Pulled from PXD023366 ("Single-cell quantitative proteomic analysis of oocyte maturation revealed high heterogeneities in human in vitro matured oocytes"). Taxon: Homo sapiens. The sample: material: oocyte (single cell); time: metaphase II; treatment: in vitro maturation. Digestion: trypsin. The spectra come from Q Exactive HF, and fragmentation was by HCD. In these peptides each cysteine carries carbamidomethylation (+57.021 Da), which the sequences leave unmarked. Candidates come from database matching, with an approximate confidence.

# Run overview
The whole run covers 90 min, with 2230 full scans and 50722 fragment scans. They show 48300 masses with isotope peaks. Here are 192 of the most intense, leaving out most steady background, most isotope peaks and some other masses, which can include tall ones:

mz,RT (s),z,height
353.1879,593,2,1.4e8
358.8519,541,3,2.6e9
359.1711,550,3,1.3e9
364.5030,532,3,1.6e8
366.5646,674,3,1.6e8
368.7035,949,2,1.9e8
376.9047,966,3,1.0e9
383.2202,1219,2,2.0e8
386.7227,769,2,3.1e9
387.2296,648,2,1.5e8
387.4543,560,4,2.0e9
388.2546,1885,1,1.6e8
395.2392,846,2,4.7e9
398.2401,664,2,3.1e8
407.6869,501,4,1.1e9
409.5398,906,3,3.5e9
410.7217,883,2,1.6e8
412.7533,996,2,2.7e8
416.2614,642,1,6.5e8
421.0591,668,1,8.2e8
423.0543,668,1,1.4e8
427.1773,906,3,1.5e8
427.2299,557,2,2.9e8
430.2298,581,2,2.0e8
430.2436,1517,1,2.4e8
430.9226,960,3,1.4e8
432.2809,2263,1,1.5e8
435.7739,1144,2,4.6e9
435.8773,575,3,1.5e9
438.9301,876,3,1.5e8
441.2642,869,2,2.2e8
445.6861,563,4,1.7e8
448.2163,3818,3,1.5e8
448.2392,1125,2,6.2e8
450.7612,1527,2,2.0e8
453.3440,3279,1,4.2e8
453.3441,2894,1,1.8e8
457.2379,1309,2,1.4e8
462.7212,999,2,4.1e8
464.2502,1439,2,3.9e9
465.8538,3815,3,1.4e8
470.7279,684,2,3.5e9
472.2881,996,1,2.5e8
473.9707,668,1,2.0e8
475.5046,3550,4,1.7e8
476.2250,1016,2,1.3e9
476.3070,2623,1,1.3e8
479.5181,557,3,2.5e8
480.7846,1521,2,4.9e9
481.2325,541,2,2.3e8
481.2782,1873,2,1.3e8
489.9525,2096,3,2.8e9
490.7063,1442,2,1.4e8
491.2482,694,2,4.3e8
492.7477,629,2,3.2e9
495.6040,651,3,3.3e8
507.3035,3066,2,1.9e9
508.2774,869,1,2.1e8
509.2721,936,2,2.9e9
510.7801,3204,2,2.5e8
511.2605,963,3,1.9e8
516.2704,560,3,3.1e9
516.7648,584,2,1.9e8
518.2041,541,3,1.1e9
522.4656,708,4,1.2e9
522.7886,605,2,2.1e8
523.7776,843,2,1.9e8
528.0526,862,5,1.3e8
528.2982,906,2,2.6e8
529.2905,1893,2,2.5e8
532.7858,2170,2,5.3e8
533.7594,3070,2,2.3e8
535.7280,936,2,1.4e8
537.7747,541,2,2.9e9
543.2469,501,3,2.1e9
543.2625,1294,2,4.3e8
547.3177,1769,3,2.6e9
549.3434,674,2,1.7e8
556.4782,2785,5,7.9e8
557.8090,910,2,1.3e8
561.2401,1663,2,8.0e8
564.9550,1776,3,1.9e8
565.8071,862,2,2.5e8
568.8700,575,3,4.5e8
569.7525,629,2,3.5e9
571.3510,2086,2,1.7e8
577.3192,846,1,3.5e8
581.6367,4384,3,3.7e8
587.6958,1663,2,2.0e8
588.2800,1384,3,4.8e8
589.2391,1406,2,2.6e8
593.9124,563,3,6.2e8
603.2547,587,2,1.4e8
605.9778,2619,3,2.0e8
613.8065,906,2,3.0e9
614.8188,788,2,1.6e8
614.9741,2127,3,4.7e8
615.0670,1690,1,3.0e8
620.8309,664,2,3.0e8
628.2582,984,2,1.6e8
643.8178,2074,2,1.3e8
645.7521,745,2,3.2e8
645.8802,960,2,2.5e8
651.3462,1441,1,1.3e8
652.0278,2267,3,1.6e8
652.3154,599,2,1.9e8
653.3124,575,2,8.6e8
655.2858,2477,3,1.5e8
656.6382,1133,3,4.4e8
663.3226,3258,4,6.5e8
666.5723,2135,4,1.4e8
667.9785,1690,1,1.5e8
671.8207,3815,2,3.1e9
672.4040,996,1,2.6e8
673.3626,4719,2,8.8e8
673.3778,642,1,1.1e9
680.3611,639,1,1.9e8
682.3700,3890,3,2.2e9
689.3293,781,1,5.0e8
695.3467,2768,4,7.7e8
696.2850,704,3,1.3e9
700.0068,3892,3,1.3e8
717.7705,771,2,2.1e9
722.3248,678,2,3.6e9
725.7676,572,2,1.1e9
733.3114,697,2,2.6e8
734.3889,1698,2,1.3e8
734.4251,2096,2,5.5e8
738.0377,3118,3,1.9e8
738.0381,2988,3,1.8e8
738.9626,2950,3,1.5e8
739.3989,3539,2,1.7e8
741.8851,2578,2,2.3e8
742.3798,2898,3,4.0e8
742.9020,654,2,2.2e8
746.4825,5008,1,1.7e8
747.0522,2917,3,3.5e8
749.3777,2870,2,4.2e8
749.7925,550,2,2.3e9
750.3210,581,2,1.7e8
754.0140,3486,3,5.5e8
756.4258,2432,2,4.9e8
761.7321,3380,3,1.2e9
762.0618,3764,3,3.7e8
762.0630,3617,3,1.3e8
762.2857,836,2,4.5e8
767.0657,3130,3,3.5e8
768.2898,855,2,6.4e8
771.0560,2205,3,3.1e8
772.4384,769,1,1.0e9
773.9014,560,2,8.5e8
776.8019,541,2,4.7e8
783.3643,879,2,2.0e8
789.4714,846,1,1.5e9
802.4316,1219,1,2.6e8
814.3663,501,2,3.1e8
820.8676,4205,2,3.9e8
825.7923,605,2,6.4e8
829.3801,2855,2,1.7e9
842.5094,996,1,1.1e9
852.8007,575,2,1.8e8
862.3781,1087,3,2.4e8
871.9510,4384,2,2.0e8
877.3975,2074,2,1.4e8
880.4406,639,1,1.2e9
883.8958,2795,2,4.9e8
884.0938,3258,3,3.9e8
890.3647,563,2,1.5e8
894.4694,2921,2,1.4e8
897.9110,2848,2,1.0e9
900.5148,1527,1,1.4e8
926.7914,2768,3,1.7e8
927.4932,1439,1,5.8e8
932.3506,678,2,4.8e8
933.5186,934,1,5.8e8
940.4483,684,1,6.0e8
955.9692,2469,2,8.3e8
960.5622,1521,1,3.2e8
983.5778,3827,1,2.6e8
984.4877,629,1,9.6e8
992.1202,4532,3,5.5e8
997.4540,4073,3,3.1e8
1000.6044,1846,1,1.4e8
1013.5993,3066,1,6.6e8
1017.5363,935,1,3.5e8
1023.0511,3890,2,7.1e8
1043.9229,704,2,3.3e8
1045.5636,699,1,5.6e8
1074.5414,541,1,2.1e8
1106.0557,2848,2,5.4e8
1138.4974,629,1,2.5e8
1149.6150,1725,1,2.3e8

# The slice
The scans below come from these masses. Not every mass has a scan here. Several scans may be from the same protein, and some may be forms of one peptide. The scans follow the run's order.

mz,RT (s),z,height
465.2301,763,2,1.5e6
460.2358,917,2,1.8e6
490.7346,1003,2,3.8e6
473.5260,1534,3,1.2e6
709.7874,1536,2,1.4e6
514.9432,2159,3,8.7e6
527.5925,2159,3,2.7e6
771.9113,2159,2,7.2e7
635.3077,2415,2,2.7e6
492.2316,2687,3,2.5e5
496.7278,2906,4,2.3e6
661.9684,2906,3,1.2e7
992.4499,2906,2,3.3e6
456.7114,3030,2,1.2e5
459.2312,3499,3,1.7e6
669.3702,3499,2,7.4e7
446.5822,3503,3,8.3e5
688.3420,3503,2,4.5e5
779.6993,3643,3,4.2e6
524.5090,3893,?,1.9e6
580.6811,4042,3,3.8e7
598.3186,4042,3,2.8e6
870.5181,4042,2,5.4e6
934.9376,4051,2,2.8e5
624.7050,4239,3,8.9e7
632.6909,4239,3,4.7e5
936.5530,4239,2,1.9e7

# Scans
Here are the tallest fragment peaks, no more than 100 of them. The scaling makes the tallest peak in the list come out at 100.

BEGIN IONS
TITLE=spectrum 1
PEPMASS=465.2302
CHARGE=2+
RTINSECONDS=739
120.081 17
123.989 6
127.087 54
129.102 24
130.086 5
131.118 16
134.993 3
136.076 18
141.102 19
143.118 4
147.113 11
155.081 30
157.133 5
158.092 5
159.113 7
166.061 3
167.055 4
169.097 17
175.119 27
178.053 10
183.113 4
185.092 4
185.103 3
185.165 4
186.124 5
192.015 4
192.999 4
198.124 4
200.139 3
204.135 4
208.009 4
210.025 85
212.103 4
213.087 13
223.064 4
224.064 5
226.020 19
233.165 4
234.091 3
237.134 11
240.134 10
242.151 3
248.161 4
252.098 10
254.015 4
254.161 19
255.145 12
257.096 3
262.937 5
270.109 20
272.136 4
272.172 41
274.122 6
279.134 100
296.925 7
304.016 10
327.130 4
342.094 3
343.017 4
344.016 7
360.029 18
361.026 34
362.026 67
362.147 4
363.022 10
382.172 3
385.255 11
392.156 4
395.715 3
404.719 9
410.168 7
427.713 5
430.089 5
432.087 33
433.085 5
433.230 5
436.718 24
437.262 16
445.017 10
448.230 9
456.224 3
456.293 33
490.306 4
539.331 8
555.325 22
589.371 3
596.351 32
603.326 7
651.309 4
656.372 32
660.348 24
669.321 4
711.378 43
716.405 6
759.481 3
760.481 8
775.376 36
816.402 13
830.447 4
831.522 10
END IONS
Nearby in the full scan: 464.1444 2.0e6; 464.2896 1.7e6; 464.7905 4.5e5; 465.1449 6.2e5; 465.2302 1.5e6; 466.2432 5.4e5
Fragment ions: [(175.119, "y1"), (272.172, "y2"), (385.255, "y3"), (456.293, "y4"), (603.326, "y5"), (660.348, "y6"), (775.376, "y7"), (436.718, "y8^2"), (155.081, "b2"), (270.109, "b3"), (327.130, "b4"), (158.092, "y1-NH3"), (254.161, "y2-H2O"), (255.145, "y2-NH3"), (539.331, "y5-CH4SO"), (596.351, "y6-CH4SO"), (711.378, "y7-CH4SO"), (404.719, "y8-CH4SO^2"), (427.713, "y8-H2O^2"), (252.098, "b3-H2O"), (410.168, "b5-CH4SO"), (127.087, "a2"), (433.230, "precursor-CH4SO^2"), (456.224, "precursor-H2O^2")]
First choice: GPDGM[Oxidation]ALPR
Certainty: 99%

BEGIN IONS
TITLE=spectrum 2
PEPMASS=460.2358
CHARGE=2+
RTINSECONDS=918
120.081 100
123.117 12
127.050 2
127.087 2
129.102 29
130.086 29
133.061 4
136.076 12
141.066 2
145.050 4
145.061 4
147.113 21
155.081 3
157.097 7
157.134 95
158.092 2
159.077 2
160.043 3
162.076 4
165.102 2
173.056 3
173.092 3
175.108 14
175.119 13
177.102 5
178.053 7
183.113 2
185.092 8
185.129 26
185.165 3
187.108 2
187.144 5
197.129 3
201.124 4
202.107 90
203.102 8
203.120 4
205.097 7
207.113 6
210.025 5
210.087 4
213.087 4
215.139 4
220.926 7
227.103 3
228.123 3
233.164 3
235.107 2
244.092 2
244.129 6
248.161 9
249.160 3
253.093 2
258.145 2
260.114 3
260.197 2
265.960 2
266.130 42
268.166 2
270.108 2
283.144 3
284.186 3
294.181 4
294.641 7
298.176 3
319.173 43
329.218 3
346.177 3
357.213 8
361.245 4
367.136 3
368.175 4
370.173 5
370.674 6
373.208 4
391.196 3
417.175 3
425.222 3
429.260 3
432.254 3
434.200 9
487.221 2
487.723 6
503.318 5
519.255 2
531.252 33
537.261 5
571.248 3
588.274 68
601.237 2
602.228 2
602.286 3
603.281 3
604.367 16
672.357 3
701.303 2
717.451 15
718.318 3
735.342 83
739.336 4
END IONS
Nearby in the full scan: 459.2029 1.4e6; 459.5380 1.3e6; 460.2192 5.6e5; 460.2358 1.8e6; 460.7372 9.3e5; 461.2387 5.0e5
Fragment ions: [(175.119, "y1"), (319.173, "y3"), (434.200, "y4"), (531.252, "y5"), (266.130, "y5^2"), (588.274, "y6"), (294.641, "y6^2"), (735.342, "y7"), (368.175, "y7^2"), (185.129, "b2"), (158.092, "y1-NH3"), (417.175, "y4-NH3"), (571.248, "y6-NH3"), (718.318, "y7-NH3"), (157.134, "a2"), (127.050, "int. GS-H2O"), (127.087, "int. GP-CO"), (145.061, "int. GS"), (155.081, "int. GP"), (173.056, "int. DG"), (177.102, "int. FG-CO"), (185.092, "int. PD-CO"), (205.097, "int. FG"), (213.087, "int. PD"), (270.108, "int. GPD"), (120.081, "Imm-F")]
First choice: AIFGPDGSR
Certainty: 99%

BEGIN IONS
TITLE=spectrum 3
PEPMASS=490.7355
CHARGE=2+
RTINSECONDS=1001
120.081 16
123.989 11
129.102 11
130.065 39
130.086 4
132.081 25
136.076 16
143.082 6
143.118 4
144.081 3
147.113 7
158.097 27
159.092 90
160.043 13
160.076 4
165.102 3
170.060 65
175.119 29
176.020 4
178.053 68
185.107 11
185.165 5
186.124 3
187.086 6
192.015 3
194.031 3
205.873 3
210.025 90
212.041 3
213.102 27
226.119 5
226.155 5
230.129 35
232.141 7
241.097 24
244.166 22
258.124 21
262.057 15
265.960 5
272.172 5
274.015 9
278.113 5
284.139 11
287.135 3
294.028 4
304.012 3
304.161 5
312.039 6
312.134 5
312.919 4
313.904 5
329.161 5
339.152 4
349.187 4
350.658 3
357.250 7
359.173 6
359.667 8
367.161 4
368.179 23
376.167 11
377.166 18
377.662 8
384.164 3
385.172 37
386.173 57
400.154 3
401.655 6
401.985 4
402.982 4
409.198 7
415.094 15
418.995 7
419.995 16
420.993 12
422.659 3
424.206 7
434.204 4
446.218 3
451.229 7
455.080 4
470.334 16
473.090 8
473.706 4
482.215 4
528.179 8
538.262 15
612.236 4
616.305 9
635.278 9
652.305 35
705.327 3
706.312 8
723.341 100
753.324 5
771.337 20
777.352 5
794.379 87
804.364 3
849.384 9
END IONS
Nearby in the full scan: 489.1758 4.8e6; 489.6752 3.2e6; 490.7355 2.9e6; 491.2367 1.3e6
Fragment ions: [(175.119, "y1"), (304.161, "y2"), (451.229, "y3"), (538.262, "y4"), (652.305, "y5"), (723.341, "y6"), (794.379, "y7"), (258.124, "b2"), (329.161, "b3"), (287.135, "y2-NH3"), (434.204, "y3-NH3"), (635.278, "y5-NH3"), (705.327, "y6-H2O"), (706.312, "y6-NH3"), (777.352, "y7-NH3"), (230.129, "a2"), (482.215, "precursor-NH3^2"), (120.081, "Imm-F"), (159.092, "Imm-W")]
First choice: WAANSFER
Certainty: 99%

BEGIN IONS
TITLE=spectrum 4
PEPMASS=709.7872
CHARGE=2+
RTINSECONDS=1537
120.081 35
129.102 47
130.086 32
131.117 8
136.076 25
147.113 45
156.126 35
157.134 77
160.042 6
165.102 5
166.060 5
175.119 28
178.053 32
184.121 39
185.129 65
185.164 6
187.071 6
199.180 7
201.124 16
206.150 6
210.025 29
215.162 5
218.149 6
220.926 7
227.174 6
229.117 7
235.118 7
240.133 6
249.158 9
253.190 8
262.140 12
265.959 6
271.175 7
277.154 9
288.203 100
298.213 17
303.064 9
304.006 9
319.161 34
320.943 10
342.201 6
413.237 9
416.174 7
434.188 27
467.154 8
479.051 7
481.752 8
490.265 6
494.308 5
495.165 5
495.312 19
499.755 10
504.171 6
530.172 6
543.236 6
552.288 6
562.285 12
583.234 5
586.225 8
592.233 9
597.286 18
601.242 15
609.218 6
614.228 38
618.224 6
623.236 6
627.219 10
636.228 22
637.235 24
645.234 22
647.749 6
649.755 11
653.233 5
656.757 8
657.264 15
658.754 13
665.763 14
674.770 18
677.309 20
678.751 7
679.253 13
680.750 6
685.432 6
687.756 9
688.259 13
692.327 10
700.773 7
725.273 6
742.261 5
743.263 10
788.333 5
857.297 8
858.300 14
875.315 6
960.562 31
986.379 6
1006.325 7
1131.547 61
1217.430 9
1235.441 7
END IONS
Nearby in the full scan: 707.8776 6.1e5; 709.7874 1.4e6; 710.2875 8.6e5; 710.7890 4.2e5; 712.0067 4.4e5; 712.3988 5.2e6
Fragment ions: [(147.113, "y1"), (262.140, "y2"), (319.161, "y3"), (434.188, "y4"), (562.285, "y5"), (677.309, "y6"), (1006.325, "y8"), (185.129, "b2"), (298.213, "b3"), (413.237, "b4"), (742.261, "b6"), (857.297, "b7"), (129.102, "y1-H2O"), (130.086, "y1-NH3"), (416.174, "y4-H2O"), (1217.430, "y10-NH3"), (609.218, "y10-NH3^2"), (157.134, "a2"), (700.773, "precursor-H2O^2"), (342.201, "int. LLD"), (120.081, "Imm-F")]
First choice: ALLDFEDKDGDK, carrying an iron(III) ion in place of three protons (+52.911 Da) at an undetermined site
Certainty: 90%

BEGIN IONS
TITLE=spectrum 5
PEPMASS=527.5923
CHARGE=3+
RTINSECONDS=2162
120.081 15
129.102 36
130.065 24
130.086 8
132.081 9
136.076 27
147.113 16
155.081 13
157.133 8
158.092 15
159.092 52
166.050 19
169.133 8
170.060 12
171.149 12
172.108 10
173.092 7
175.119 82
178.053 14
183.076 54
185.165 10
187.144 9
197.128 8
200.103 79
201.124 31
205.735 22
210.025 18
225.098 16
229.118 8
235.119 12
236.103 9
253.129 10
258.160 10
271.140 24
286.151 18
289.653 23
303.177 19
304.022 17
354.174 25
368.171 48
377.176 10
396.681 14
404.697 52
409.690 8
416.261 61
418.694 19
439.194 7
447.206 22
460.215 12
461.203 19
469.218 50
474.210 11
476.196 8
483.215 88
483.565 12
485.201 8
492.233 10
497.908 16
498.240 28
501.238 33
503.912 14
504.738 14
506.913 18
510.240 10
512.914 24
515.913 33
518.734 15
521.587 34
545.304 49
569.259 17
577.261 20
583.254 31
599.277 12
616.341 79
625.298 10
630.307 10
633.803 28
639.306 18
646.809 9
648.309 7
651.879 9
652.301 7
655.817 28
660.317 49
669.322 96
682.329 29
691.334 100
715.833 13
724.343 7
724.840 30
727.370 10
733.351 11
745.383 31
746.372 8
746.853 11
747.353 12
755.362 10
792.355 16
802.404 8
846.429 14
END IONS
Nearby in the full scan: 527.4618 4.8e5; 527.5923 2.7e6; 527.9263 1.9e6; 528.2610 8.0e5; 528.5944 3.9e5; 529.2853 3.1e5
Fragment ions: [(175.119, "y1"), (303.177, "y2"), (416.261, "y3"), (545.304, "y4"), (616.341, "y5"), (745.383, "y6"), (846.429, "y7"), (599.277, "y10^2"), (655.817, "y11^2"), (691.334, "y12^2"), (755.362, "y13^2"), (503.912, "y13^3"), (200.103, "b2"), (271.140, "b3"), (158.092, "y1-NH3"), (286.151, "y2-NH3"), (727.370, "y6-H2O"), (646.809, "y11-H2O^2"), (682.329, "y12-H2O^2"), (746.853, "y13-NH3^2"), (183.076, "b2-NH3"), (253.129, "b3-H2O"), (172.108, "a2"), (521.587, "precursor-H2O^3"), (747.353, "y13-NH3^2 M+1")]
First choice: AQALAIETEAELQR, carrying a calcium ion in place of two protons (+37.947 Da) at an undetermined site
Certainty: 90%

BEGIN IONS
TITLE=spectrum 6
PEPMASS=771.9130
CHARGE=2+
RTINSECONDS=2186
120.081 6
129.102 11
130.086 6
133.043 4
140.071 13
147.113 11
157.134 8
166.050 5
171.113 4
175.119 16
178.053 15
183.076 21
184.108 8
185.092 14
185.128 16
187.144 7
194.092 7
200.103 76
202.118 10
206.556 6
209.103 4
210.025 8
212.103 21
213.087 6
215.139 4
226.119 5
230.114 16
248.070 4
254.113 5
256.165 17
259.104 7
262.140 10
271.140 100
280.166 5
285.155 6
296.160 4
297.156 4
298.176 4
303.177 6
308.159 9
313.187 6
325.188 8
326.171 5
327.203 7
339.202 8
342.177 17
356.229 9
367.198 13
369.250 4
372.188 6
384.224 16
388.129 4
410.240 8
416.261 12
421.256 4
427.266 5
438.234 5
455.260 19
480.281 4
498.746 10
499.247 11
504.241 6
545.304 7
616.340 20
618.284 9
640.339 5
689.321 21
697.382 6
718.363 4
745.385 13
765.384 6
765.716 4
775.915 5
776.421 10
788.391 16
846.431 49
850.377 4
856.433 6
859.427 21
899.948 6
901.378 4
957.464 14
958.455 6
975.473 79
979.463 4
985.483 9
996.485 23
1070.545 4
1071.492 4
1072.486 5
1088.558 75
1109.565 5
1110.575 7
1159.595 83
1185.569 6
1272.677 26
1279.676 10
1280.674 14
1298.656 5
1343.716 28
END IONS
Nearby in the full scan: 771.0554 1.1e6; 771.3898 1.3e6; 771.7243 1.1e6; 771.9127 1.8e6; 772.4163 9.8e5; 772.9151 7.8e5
Compared with scan 5, the neutral mass is about 37.94 Da lighter. Shared peaks include that scan's b3, y1, y2, y3, y4, y5, y6 and y7.
Fragment ions: [(175.119, "y1"), (303.177, "y2"), (416.261, "y3"), (545.304, "y4"), (616.340, "y5"), (745.385, "y6"), (846.431, "y7"), (975.473, "y8"), (1088.558, "y9"), (1159.595, "y10"), (1272.677, "y11"), (1343.716, "y12"), (200.103, "b2"), (271.140, "b3"), (384.224, "b4"), (455.260, "b5"), (697.382, "b7"), (957.464, "y8-H2O"), (958.455, "y8-NH3"), (1070.545, "y9-H2O"), (183.076, "b2-NH3"), (254.113, "b3-NH3"), (367.198, "b4-NH3"), (438.234, "b5-NH3"), (356.229, "a4"), (427.266, "a5"), (157.134, "int. AL-CO"), (185.128, "int. AL"), (256.165, "int. ALA"), (313.187, "int. QAL"), (369.250, "int. ALAI")]
First choice: AQALAIETEAELQR
Certainty: 99%
Likely co-fragmented peptide: QTIGNSCGTIGLIHAVANNQDK (3+, m/z 771.06): y1 147.113, b2 230.114, y2 262.140, y4 504.241, y5 618.284, y6 689.321, y7 788.391, y8 859.427, y9 996.485, y10 1109.565, y12 1279.676

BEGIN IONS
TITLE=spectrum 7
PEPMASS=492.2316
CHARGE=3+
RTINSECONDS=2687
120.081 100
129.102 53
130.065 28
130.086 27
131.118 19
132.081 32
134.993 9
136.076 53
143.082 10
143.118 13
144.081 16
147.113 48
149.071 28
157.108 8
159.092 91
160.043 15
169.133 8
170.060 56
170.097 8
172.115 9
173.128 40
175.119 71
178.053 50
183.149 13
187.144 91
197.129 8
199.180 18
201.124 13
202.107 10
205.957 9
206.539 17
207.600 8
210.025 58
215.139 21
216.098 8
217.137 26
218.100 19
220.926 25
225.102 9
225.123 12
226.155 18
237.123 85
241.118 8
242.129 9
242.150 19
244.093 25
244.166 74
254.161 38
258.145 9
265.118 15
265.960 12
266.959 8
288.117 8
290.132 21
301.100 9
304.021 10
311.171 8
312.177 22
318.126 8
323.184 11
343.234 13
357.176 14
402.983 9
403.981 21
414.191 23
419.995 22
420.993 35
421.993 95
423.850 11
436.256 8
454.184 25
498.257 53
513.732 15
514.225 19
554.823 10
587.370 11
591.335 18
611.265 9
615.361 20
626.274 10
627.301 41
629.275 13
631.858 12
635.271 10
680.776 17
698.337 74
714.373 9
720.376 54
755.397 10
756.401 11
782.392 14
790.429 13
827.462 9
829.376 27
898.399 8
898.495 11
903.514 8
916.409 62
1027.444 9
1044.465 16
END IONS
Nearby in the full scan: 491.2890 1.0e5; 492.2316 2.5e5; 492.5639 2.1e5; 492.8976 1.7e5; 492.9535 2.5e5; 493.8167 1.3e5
Fragment ions: [(175.119, "y1"), (312.177, "y2"), (498.257, "y3"), (627.301, "y4"), (698.337, "y5"), (829.376, "y6"), (916.409, "y7"), (1044.465, "y8"), (318.126, "b2"), (157.108, "y1-H2O"), (241.118, "y3-NH3^2"), (898.399, "y7-H2O"), (1027.444, "y8-NH3"), (513.732, "y8-H2O^2"), (514.225, "y8-NH3^2"), (629.275, "b5-NH3"), (290.132, "a2"), (159.092, "Imm-W")]
First choice: WMLQSMAEWHR
Certainty: 99%

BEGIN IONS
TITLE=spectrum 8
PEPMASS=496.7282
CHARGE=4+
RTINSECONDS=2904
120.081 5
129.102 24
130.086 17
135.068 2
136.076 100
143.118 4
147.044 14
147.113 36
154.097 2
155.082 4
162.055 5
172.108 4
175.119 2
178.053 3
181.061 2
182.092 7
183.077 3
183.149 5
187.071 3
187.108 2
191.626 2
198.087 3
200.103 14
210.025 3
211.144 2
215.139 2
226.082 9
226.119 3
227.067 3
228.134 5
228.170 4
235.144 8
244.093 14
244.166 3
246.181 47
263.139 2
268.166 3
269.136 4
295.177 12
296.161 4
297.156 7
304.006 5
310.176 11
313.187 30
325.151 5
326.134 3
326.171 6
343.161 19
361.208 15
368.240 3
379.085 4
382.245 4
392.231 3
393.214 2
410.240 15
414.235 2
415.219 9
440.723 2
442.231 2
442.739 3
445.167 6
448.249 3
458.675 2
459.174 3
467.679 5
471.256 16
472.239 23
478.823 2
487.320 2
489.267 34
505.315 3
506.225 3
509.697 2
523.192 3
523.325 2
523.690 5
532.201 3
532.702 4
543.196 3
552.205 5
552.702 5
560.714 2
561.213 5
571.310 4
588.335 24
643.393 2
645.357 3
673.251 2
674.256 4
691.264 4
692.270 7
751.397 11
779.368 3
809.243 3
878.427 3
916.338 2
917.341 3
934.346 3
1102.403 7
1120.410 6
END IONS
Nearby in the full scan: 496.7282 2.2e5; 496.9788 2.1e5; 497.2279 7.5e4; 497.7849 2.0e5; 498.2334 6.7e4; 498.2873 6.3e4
Fragment ions: [(147.113, "y1"), (246.181, "y2"), (361.208, "y3"), (489.267, "y4"), (588.335, "y5"), (751.397, "y6"), (200.103, "b2"), (313.187, "b3"), (410.240, "b4"), (523.325, "b5"), (691.264, "b6"), (934.346, "b8"), (1120.410, "b10"), (129.102, "y1-H2O"), (130.086, "y1-NH3"), (228.170, "y2-H2O"), (471.256, "y4-H2O"), (472.239, "y4-NH3"), (571.310, "y5-NH3"), (182.092, "b2-H2O"), (183.077, "b2-NH3"), (295.177, "b3-H2O"), (296.161, "b3-NH3"), (392.231, "b4-H2O"), (393.214, "b4-NH3"), (505.315, "b5-H2O"), (673.251, "b6-H2O"), (916.338, "b8-H2O"), (1102.403, "b10-H2O"), (172.108, "a2"), (382.245, "a4"), (183.149, "int. IP-CO"), (187.071, "int. EG"), (211.144, "int. IP"), (226.082, "int. EN-H2O"), (228.134, "int. VQ"), (235.144, "int. YV-CO"), (244.093, "int. EN"), (263.139, "int. YV"), (343.161, "int. VQD"), (379.085, "int. PLD[Cation:Fe]"), (442.231, "int. VQDV"), (506.225, "int. YVQD"), (136.076, "Imm-Y")]
First choice: QAIPLDENEGIYVQDVK plus an iron(III) ion in place of three protons (+52.911 Da), site not determined
Certainty: 90%

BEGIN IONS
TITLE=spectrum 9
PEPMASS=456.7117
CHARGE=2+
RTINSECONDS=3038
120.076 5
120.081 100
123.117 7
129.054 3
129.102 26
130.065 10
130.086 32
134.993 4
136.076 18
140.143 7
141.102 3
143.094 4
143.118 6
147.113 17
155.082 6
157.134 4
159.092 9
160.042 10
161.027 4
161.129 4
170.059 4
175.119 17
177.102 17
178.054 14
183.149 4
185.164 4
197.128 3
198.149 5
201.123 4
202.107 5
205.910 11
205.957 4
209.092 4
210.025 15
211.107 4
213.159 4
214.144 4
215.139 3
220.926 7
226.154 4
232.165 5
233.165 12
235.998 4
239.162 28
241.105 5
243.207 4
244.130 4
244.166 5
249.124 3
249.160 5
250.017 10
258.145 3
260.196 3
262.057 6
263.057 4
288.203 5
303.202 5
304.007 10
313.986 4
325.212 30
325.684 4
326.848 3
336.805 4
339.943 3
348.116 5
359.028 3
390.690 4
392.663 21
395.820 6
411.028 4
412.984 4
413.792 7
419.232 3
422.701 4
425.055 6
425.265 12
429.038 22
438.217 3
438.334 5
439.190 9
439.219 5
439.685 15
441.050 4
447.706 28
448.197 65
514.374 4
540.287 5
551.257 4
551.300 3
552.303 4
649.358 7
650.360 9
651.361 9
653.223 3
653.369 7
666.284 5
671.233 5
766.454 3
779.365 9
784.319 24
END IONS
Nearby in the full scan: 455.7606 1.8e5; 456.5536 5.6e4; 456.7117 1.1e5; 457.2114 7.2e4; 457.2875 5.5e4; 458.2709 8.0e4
Fragment ions: [(147.113, "y1"), (260.196, "y2"), (784.319, "y6"), (392.663, "y6^2"), (244.130, "b2"), (653.223, "b5"), (129.102, "y1-H2O"), (130.086, "y1-NH3"), (447.706, "precursor-H2O^2"), (448.197, "precursor-NH3^2")]
First choice: KDM[Oxidation]M[Oxidation]DIK
Certainty: 90%

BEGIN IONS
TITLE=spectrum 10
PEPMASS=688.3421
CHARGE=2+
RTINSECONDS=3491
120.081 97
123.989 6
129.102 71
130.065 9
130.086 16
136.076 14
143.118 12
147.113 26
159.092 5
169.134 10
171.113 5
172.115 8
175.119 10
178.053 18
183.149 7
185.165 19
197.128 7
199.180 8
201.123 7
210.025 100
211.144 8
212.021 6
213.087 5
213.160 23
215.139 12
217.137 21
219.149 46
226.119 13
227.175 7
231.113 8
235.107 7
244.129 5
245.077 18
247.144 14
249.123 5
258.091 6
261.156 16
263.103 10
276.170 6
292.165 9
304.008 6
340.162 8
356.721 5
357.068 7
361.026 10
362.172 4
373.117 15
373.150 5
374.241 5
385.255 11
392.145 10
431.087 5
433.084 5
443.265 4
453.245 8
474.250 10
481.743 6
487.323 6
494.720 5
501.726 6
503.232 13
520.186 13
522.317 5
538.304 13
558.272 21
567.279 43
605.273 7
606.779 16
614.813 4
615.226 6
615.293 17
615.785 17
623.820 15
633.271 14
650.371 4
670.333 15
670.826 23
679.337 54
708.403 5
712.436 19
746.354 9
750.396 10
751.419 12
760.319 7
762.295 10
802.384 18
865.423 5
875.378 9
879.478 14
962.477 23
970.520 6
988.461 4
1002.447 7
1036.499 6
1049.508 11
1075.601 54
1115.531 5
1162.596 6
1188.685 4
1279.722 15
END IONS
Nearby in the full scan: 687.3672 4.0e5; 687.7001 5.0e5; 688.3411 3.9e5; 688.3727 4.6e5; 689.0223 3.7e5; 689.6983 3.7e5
Fragment ions: [(147.113, "y1"), (261.156, "y2"), (374.241, "y3"), (487.323, "y4"), (1036.499, "y9"), (567.279, "y10^2"), (623.820, "y11^2"), (760.319, "b7"), (1002.447, "b9"), (1115.531, "b10"), (129.102, "y1-H2O"), (130.086, "y1-NH3"), (244.129, "y2-NH3"), (558.272, "y10-H2O^2"), (614.813, "y11-H2O^2"), (215.139, "a2"), (679.337, "precursor-H2O^2")]
First choice: ELPPGVEELLNK plus a calcium ion in place of two protons (+37.947 Da), site not determined
Certainty: 90%

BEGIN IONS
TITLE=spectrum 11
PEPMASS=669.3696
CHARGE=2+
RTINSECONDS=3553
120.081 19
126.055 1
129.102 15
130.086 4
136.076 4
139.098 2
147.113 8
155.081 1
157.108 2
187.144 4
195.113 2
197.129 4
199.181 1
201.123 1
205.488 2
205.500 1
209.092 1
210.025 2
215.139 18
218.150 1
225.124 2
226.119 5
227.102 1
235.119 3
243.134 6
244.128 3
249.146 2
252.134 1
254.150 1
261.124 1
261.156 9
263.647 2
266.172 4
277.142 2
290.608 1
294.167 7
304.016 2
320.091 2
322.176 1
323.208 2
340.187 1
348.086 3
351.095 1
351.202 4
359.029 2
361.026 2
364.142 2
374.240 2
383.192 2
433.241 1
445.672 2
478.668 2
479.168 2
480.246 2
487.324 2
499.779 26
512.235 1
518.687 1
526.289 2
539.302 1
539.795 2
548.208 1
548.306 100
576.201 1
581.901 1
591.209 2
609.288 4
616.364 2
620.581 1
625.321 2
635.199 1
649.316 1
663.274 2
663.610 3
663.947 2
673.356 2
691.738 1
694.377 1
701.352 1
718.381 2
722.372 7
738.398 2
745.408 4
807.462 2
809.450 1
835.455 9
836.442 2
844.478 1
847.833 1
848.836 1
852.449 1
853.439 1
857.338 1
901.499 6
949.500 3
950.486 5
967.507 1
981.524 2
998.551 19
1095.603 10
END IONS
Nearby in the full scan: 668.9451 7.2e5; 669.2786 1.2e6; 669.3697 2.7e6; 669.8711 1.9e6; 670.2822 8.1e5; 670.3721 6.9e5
Relative to scan 10, the neutral mass is about 37.94 Da lighter. Recurring here: that scan's y1, y2, y3 and y4. Shifted by that mass, divided by the ion's charge: scan 10's b7 to 722.372, y9 to 998.551, y10^2 to 548.306.
Fragment ions: [(147.113, "y1"), (261.156, "y2"), (374.240, "y3"), (487.324, "y4"), (616.364, "y5"), (745.408, "y6"), (844.478, "y7"), (901.499, "y8"), (998.551, "y9"), (499.779, "y9^2"), (1095.603, "y10"), (548.306, "y10^2"), (243.134, "b2"), (340.187, "b3"), (722.372, "b7"), (129.102, "y1-H2O"), (130.086, "y1-NH3"), (244.128, "y2-NH3"), (981.524, "y9-NH3"), (539.302, "y10-H2O^2"), (539.795, "y10-NH3^2"), (225.124, "b2-H2O"), (322.176, "b3-H2O"), (215.139, "a2"), (694.377, "a7"), (155.081, "int. PG"), (195.113, "int. PP"), (252.134, "int. PPG"), (254.150, "int. PGV"), (351.202, "int. PPGV"), (383.192, "int. PGVE"), (480.246, "int. PPGVE"), (512.235, "int. PGVEE"), (609.288, "int. PPGVEE"), (625.321, "int. PGVEEL")]
First choice: ELPPGVEELLNK
Certainty: 99%

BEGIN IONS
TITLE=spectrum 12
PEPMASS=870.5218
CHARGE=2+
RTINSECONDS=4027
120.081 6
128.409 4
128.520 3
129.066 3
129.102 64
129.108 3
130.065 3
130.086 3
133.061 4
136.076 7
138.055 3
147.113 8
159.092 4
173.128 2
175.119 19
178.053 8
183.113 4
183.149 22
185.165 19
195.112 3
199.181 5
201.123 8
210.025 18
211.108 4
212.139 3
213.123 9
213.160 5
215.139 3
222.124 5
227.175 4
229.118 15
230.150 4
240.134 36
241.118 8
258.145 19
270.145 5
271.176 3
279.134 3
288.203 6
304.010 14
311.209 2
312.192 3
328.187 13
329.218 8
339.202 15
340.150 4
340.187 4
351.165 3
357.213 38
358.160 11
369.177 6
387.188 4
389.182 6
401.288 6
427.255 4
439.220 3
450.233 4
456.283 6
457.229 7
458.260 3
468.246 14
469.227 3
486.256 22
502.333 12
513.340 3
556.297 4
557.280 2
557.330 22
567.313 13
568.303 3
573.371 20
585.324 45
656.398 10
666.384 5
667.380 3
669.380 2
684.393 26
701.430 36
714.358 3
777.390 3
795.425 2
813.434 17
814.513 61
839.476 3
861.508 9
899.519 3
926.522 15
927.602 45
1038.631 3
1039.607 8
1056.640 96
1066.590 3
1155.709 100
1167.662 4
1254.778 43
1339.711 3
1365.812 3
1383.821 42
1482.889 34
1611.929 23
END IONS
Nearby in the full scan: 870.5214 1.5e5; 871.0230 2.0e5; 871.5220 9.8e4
Fragment ions: [(175.119, "y1"), (288.203, "y2"), (401.288, "y3"), (502.333, "y4"), (573.371, "y5"), (701.430, "y6"), (814.513, "y7"), (927.602, "y8"), (1056.640, "y9"), (1155.709, "y10"), (1254.778, "y11"), (1383.821, "y12"), (1482.889, "y13"), (1611.929, "y14"), (258.145, "b2"), (357.213, "b3"), (486.256, "b4"), (585.324, "b5"), (684.393, "b6"), (813.434, "b7"), (926.522, "b8"), (1039.607, "b9"), (1167.662, "b10"), (271.176, "y2-NH3"), (1038.631, "y9-H2O"), (1365.812, "y12-H2O"), (240.134, "b2-H2O"), (241.118, "b2-NH3"), (339.202, "b3-H2O"), (340.187, "b3-NH3"), (468.246, "b4-H2O"), (469.227, "b4-NH3"), (567.313, "b5-H2O"), (568.303, "b5-NH3"), (666.384, "b6-H2O"), (795.425, "b7-H2O"), (230.150, "a2"), (329.218, "a3"), (458.260, "a4"), (557.330, "a5"), (656.398, "a6"), (861.508, "precursor-H2O^2"), (199.181, "int. II-CO"), (201.123, "int. EV-CO"), (211.108, "int. EV-H2O"), (215.139, "int. TI"), (227.175, "int. II"), (229.118, "int. EV"), (328.187, "int. VEV"), (340.150, "int. EVE-H2O"), (358.160, "int. EVE"), (427.255, "int. VEVV"), (457.229, "int. EVEV")]
First choice: KEVEVVEIIQATIIR
Certainty: 99%

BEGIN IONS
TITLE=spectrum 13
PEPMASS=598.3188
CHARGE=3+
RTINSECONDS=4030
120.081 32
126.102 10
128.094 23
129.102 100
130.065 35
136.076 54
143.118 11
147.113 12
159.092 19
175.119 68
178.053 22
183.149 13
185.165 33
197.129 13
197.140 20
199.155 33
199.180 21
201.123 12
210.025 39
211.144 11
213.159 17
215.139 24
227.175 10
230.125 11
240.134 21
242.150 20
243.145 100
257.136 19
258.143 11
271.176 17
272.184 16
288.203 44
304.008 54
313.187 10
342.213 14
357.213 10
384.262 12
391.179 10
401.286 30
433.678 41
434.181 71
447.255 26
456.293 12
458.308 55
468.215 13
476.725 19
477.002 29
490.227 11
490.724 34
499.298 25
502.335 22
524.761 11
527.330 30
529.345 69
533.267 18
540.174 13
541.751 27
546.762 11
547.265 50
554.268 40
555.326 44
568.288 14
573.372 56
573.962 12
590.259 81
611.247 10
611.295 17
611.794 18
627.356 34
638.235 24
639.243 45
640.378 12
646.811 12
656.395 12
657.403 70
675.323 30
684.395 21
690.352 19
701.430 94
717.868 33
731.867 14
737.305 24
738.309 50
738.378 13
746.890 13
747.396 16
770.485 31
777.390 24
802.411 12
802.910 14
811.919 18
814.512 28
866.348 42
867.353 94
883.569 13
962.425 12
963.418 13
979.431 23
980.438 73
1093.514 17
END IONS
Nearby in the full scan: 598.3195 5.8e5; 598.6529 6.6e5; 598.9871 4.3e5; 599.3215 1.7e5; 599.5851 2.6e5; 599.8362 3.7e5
Fragment ions: -
First choice: no reliable match

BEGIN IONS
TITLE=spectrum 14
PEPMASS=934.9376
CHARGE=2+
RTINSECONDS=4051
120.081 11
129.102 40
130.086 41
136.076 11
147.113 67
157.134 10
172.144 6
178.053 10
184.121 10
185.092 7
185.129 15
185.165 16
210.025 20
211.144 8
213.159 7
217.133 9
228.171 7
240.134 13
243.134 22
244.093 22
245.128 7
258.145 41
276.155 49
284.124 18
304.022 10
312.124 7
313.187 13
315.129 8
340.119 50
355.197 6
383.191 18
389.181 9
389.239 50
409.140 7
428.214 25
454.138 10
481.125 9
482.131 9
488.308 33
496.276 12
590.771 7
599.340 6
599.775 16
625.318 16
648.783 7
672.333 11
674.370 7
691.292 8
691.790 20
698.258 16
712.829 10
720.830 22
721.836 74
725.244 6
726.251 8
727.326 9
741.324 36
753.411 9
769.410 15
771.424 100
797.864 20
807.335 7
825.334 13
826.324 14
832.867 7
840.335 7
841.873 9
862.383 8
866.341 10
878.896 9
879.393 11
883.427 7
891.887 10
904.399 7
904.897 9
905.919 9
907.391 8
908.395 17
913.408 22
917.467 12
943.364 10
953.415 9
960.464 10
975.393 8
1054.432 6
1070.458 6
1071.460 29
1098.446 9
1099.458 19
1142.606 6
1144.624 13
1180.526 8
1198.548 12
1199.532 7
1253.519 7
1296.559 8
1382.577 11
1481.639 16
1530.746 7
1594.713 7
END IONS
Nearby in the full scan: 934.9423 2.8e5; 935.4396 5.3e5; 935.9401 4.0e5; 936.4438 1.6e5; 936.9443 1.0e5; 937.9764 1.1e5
Fragment ions: [(147.113, "y1"), (276.155, "y2"), (389.239, "y3"), (488.308, "y4"), (674.370, "y6"), (771.424, "y7"), (1144.624, "y10"), (185.129, "b2"), (313.187, "b3"), (481.125, "b4"), (725.244, "b6"), (1098.446, "b9"), (129.102, "y1-H2O"), (130.086, "y1-NH3"), (258.145, "y2-H2O"), (599.340, "y5-H2O"), (753.411, "y7-H2O"), (917.467, "y8-NH3"), (157.134, "a2"), (1070.458, "a9"), (284.124, "int. PGE"), (383.191, "int. PGEV"), (496.276, "int. PGEVL"), (625.318, "int. PGEVLE"), (120.081, "Imm-F"), (136.076, "Imm-Y")]
First choice: LAQDPFPLYPGEVLEK with an iron(III) ion in place of three protons (+52.911 Da); the site is not settled
Certainty: 90%

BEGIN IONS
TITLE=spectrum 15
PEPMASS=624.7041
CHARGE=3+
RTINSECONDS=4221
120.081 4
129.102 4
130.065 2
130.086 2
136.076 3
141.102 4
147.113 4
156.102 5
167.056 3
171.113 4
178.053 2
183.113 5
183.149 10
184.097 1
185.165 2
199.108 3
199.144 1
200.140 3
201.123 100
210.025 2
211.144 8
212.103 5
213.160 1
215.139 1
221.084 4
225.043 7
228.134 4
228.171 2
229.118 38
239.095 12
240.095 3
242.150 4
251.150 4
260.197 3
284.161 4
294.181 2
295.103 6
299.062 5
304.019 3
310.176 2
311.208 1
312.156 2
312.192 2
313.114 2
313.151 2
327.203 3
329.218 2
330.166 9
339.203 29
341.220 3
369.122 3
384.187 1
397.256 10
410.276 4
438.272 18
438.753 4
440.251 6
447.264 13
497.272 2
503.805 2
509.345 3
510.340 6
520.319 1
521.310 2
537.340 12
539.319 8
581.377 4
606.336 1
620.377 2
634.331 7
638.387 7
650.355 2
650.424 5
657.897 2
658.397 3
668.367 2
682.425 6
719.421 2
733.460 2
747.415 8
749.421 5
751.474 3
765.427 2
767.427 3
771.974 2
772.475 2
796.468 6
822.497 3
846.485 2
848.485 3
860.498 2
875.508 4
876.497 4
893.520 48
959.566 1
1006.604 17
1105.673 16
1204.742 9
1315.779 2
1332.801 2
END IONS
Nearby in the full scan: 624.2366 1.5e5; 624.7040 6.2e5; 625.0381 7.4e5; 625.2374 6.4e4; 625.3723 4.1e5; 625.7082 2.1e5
Fragment ions: [(147.113, "y1"), (260.197, "y2"), (397.256, "y3"), (510.340, "y4"), (581.377, "y5"), (682.425, "y6"), (796.468, "y7"), (893.520, "y8"), (447.264, "y8^2"), (1006.604, "y9"), (503.805, "y9^2"), (1105.673, "y10"), (1204.742, "y11"), (1332.801, "y12"), (771.974, "y14^2"), (822.497, "y15^2"), (229.118, "b2"), (330.166, "b3"), (668.367, "b6"), (767.427, "b7"), (129.102, "y1-H2O"), (130.086, "y1-NH3"), (875.508, "y8-H2O"), (876.497, "y8-NH3"), (438.753, "y8-NH3^2"), (1315.779, "y12-NH3"), (657.897, "y12-H2O^2"), (658.397, "y12-NH3^2"), (312.156, "b3-H2O"), (650.355, "b6-H2O"), (749.421, "b7-H2O"), (848.485, "b8-H2O"), (201.123, "a2"), (171.113, "int. TP-CO"), (183.149, "int. PL-CO"), (185.165, "int. VL-CO"), (199.108, "int. TP"), (199.144, "int. VV"), (200.140, "int. QV-CO"), (211.144, "int. PL"), (212.103, "int. PN"), (213.160, "int. VL"), (215.139, "int. IT"), (228.134, "int. QV"), (242.150, "int. LQ"), (251.150, "int. LH"), (294.181, "int. ITP-H2O"), (312.192, "int. ITP"), (313.151, "int. PNT"), (327.203, "int. QVV"), (339.203, "int. PLQ"), (341.220, "int. LQV"), (384.187, "int. PNTA"), (438.272, "int. PLQV"), (440.251, "int. TPLQ"), (497.272, "int. PNTAL"), (537.340, "int. PLQVV"), (634.331, "int. PNTALH"), (650.424, "int. PLQVVL"), (772.475, "y14^2 M+1")]
First choice: DITPLQVVLPNTALHLK
Certainty: 99%

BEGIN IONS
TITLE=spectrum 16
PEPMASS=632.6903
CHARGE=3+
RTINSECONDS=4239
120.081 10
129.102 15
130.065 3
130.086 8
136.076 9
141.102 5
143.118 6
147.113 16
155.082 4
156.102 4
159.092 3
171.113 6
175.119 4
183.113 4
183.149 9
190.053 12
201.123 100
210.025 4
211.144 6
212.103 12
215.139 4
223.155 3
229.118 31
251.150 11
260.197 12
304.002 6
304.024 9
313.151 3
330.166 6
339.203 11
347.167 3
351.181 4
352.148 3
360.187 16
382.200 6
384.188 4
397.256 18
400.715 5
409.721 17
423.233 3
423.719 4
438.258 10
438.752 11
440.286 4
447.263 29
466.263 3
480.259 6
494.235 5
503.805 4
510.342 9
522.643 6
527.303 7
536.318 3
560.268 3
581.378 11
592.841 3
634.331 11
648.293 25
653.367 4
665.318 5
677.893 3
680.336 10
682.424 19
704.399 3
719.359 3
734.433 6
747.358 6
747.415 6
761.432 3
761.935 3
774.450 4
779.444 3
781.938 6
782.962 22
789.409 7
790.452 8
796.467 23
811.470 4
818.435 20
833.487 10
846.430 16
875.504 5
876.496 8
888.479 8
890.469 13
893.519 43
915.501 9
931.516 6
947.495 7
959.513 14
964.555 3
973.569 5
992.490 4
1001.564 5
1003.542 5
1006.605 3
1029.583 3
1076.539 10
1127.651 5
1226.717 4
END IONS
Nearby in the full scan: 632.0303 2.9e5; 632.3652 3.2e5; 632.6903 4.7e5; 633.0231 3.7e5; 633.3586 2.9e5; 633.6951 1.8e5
Fragment ions: -
First choice: unknown

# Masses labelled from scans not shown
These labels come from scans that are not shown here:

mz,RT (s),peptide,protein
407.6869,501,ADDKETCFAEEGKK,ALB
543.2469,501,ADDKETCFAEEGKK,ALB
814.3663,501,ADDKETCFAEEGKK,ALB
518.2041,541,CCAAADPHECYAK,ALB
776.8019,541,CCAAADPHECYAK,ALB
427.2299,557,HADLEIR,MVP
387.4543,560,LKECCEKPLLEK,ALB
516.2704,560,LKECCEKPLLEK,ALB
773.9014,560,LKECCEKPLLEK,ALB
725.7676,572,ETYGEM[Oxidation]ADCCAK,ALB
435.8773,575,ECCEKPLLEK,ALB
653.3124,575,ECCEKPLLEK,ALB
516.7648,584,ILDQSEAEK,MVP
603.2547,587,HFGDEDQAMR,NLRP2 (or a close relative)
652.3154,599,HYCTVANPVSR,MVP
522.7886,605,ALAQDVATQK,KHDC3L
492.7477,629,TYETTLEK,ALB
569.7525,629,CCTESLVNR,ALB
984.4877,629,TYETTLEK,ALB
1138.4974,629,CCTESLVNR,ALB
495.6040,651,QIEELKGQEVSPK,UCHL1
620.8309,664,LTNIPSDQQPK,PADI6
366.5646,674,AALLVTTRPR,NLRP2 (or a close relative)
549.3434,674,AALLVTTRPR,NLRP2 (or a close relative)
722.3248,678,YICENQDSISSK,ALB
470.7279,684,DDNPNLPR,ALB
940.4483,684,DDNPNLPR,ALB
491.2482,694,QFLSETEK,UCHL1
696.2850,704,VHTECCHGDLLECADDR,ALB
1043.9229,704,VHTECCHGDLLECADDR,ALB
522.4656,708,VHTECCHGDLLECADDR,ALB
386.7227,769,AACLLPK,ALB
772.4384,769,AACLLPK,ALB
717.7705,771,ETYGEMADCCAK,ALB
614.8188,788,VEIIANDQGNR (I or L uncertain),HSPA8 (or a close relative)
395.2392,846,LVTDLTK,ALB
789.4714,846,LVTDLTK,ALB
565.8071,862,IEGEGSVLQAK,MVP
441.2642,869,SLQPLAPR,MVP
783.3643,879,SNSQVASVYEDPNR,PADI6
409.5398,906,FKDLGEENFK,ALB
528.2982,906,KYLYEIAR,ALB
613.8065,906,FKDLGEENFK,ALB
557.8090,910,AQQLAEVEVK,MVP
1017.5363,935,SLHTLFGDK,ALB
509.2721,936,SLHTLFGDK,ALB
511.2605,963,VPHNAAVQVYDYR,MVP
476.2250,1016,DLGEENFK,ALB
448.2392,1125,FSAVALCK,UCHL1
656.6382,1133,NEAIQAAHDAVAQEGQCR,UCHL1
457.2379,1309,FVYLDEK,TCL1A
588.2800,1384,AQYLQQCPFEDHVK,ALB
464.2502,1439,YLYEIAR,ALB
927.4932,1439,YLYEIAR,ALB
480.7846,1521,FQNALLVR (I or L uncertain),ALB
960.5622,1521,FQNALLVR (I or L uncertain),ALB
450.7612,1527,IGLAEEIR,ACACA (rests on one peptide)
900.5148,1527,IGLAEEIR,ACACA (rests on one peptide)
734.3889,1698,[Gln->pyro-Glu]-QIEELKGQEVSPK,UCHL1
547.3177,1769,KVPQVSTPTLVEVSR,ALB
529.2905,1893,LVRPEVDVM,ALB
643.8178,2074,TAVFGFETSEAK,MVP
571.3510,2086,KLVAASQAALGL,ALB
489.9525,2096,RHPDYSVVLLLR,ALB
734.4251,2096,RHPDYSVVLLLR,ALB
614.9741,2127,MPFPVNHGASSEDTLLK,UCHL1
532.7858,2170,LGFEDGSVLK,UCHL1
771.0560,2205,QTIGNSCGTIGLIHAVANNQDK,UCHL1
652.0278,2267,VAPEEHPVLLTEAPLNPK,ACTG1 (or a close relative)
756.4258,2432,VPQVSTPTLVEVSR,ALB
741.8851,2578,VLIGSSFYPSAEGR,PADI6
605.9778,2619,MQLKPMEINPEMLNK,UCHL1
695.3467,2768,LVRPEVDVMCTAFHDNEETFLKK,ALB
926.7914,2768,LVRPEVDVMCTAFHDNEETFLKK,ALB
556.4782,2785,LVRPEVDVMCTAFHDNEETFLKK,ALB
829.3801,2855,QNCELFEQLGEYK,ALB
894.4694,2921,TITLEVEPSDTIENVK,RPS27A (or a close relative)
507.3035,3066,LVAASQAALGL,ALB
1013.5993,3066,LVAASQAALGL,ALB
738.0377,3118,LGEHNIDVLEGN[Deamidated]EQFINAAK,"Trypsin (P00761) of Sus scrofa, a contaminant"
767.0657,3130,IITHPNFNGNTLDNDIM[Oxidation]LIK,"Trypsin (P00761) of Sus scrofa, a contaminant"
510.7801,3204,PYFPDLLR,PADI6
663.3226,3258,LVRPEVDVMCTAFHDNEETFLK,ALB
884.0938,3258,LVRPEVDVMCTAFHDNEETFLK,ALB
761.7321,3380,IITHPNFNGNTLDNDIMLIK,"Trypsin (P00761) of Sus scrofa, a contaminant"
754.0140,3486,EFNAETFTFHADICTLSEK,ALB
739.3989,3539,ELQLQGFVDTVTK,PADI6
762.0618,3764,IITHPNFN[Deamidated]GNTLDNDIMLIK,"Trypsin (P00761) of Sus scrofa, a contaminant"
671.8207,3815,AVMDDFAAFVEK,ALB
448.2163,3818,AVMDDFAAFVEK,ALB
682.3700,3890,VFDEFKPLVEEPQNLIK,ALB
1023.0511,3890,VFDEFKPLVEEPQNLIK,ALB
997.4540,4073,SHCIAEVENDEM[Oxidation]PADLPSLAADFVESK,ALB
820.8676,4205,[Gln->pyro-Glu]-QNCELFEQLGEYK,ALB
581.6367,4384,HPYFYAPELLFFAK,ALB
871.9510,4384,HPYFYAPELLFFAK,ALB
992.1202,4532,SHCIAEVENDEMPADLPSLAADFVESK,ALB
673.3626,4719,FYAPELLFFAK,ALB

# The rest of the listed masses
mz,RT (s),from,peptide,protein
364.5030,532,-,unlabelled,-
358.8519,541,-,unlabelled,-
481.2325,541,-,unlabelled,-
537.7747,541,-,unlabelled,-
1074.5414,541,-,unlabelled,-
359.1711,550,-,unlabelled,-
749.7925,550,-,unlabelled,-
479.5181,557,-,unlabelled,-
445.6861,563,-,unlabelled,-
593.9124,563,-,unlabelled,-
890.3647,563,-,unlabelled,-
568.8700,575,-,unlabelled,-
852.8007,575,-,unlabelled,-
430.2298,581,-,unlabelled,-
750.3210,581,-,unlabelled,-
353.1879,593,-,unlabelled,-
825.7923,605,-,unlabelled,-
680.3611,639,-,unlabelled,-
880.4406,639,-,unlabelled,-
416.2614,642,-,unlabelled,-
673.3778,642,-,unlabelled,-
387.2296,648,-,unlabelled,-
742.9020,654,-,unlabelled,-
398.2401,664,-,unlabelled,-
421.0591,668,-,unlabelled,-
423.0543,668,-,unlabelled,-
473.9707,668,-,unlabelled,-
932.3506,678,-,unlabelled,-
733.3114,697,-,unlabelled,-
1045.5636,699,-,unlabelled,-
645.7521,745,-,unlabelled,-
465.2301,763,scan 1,GPDGM[Oxidation]ALPR,MVP
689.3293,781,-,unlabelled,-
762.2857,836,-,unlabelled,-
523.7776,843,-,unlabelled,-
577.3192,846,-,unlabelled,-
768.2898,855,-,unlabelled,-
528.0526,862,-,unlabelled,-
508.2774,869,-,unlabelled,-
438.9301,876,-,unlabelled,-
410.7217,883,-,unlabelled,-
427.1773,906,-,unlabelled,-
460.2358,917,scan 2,AIFGPDGSR,DPPA5
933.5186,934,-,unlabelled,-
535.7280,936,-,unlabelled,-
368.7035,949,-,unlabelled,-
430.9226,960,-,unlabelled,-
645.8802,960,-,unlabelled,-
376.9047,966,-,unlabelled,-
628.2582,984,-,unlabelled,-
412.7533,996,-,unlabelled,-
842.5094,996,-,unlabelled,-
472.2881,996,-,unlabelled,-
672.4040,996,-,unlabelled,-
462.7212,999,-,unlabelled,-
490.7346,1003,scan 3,WAANSFER,LCMT1
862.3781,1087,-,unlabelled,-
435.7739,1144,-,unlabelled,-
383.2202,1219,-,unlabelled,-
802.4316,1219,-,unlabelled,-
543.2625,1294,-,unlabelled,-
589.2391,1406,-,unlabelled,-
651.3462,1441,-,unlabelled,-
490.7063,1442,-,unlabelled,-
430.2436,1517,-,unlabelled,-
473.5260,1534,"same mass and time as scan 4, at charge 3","ALLDFEDKDGDK plus an iron(III) ion in place of three protons (+52.911 Da), site not determined",MVP
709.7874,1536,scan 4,"ALLDFEDKDGDK and an iron(III) ion in place of three protons (+52.911 Da), position not fixed by the fragments",MVP
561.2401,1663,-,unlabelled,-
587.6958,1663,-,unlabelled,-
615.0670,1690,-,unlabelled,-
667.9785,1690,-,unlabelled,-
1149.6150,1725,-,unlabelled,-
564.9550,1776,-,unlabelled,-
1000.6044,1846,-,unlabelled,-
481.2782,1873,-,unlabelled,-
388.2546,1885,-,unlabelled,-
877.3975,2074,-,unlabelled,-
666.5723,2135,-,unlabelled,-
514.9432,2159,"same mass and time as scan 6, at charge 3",AQALAIETEAELQR,MVP
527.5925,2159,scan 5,"AQALAIETEAELQR plus a calcium ion in place of two protons (+37.947 Da), site not determined",MVP
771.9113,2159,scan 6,AQALAIETEAELQR,MVP
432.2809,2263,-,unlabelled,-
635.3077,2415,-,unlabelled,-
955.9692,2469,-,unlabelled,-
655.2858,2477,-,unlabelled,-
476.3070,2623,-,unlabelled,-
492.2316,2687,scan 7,WMLQSMAEWHR,DPPA5
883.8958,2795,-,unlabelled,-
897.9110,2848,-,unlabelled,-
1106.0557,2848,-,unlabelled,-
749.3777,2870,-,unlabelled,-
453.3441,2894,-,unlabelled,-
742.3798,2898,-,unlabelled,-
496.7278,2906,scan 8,"QAIPLDENEGIYVQDVK, carrying an iron(III) ion in place of three protons (+52.911 Da) at an undetermined site",MVP
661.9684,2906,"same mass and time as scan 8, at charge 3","QAIPLDENEGIYVQDVK and an iron(III) ion in place of three protons (+52.911 Da), position not fixed by the fragments",MVP
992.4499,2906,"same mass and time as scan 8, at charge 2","QAIPLDENEGIYVQDVK plus an iron(III) ion in place of three protons (+52.911 Da), site not determined",MVP
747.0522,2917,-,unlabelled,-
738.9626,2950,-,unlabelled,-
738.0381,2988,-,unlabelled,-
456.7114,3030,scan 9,KDM[Oxidation]M[Oxidation]DIK,VPS13A
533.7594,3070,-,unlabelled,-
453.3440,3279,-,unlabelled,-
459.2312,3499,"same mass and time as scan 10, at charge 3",ELPPGVEELLNK with a calcium ion in place of two protons (+37.947 Da); the site is not settled,MVP
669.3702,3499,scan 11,ELPPGVEELLNK,MVP
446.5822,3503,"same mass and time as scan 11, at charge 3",ELPPGVEELLNK,MVP
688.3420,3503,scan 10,"ELPPGVEELLNK and a calcium ion in place of two protons (+37.947 Da), position not fixed by the fragments",MVP
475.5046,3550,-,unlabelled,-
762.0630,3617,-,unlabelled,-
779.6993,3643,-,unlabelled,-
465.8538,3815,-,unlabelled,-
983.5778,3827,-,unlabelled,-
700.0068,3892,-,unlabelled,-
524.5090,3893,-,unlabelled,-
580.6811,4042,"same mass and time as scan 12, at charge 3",KEVEVVEIIQATIIR,MVP
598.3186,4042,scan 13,unlabelled,-
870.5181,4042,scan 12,KEVEVVEIIQATIIR,MVP
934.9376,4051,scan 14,"LAQDPFPLYPGEVLEK plus an iron(III) ion in place of three protons (+52.911 Da), site not determined",MVP
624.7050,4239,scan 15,DITPLQVVLPNTALHLK,MVP
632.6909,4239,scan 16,unlabelled,-
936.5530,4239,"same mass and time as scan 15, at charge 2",DITPLQVVLPNTALHLK,MVP
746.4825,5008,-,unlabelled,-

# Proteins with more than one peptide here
- Scans 1, 4, 5, 6, 8, 10, 11, 12, 14 and 15: 8 peptides of Major vault protein (MVP, Q14764). These scans cover residues 92-136, 155-169, 378-394, 418-429, 613-621 and 748-761 of its 893 residues.
- Scans 2 and 7: 2 peptides of Developmental pluripotency-associated 5 protein (DPPA5, A6NC42). These scans cover residues 35-43 and 82-92 of its 116 residues.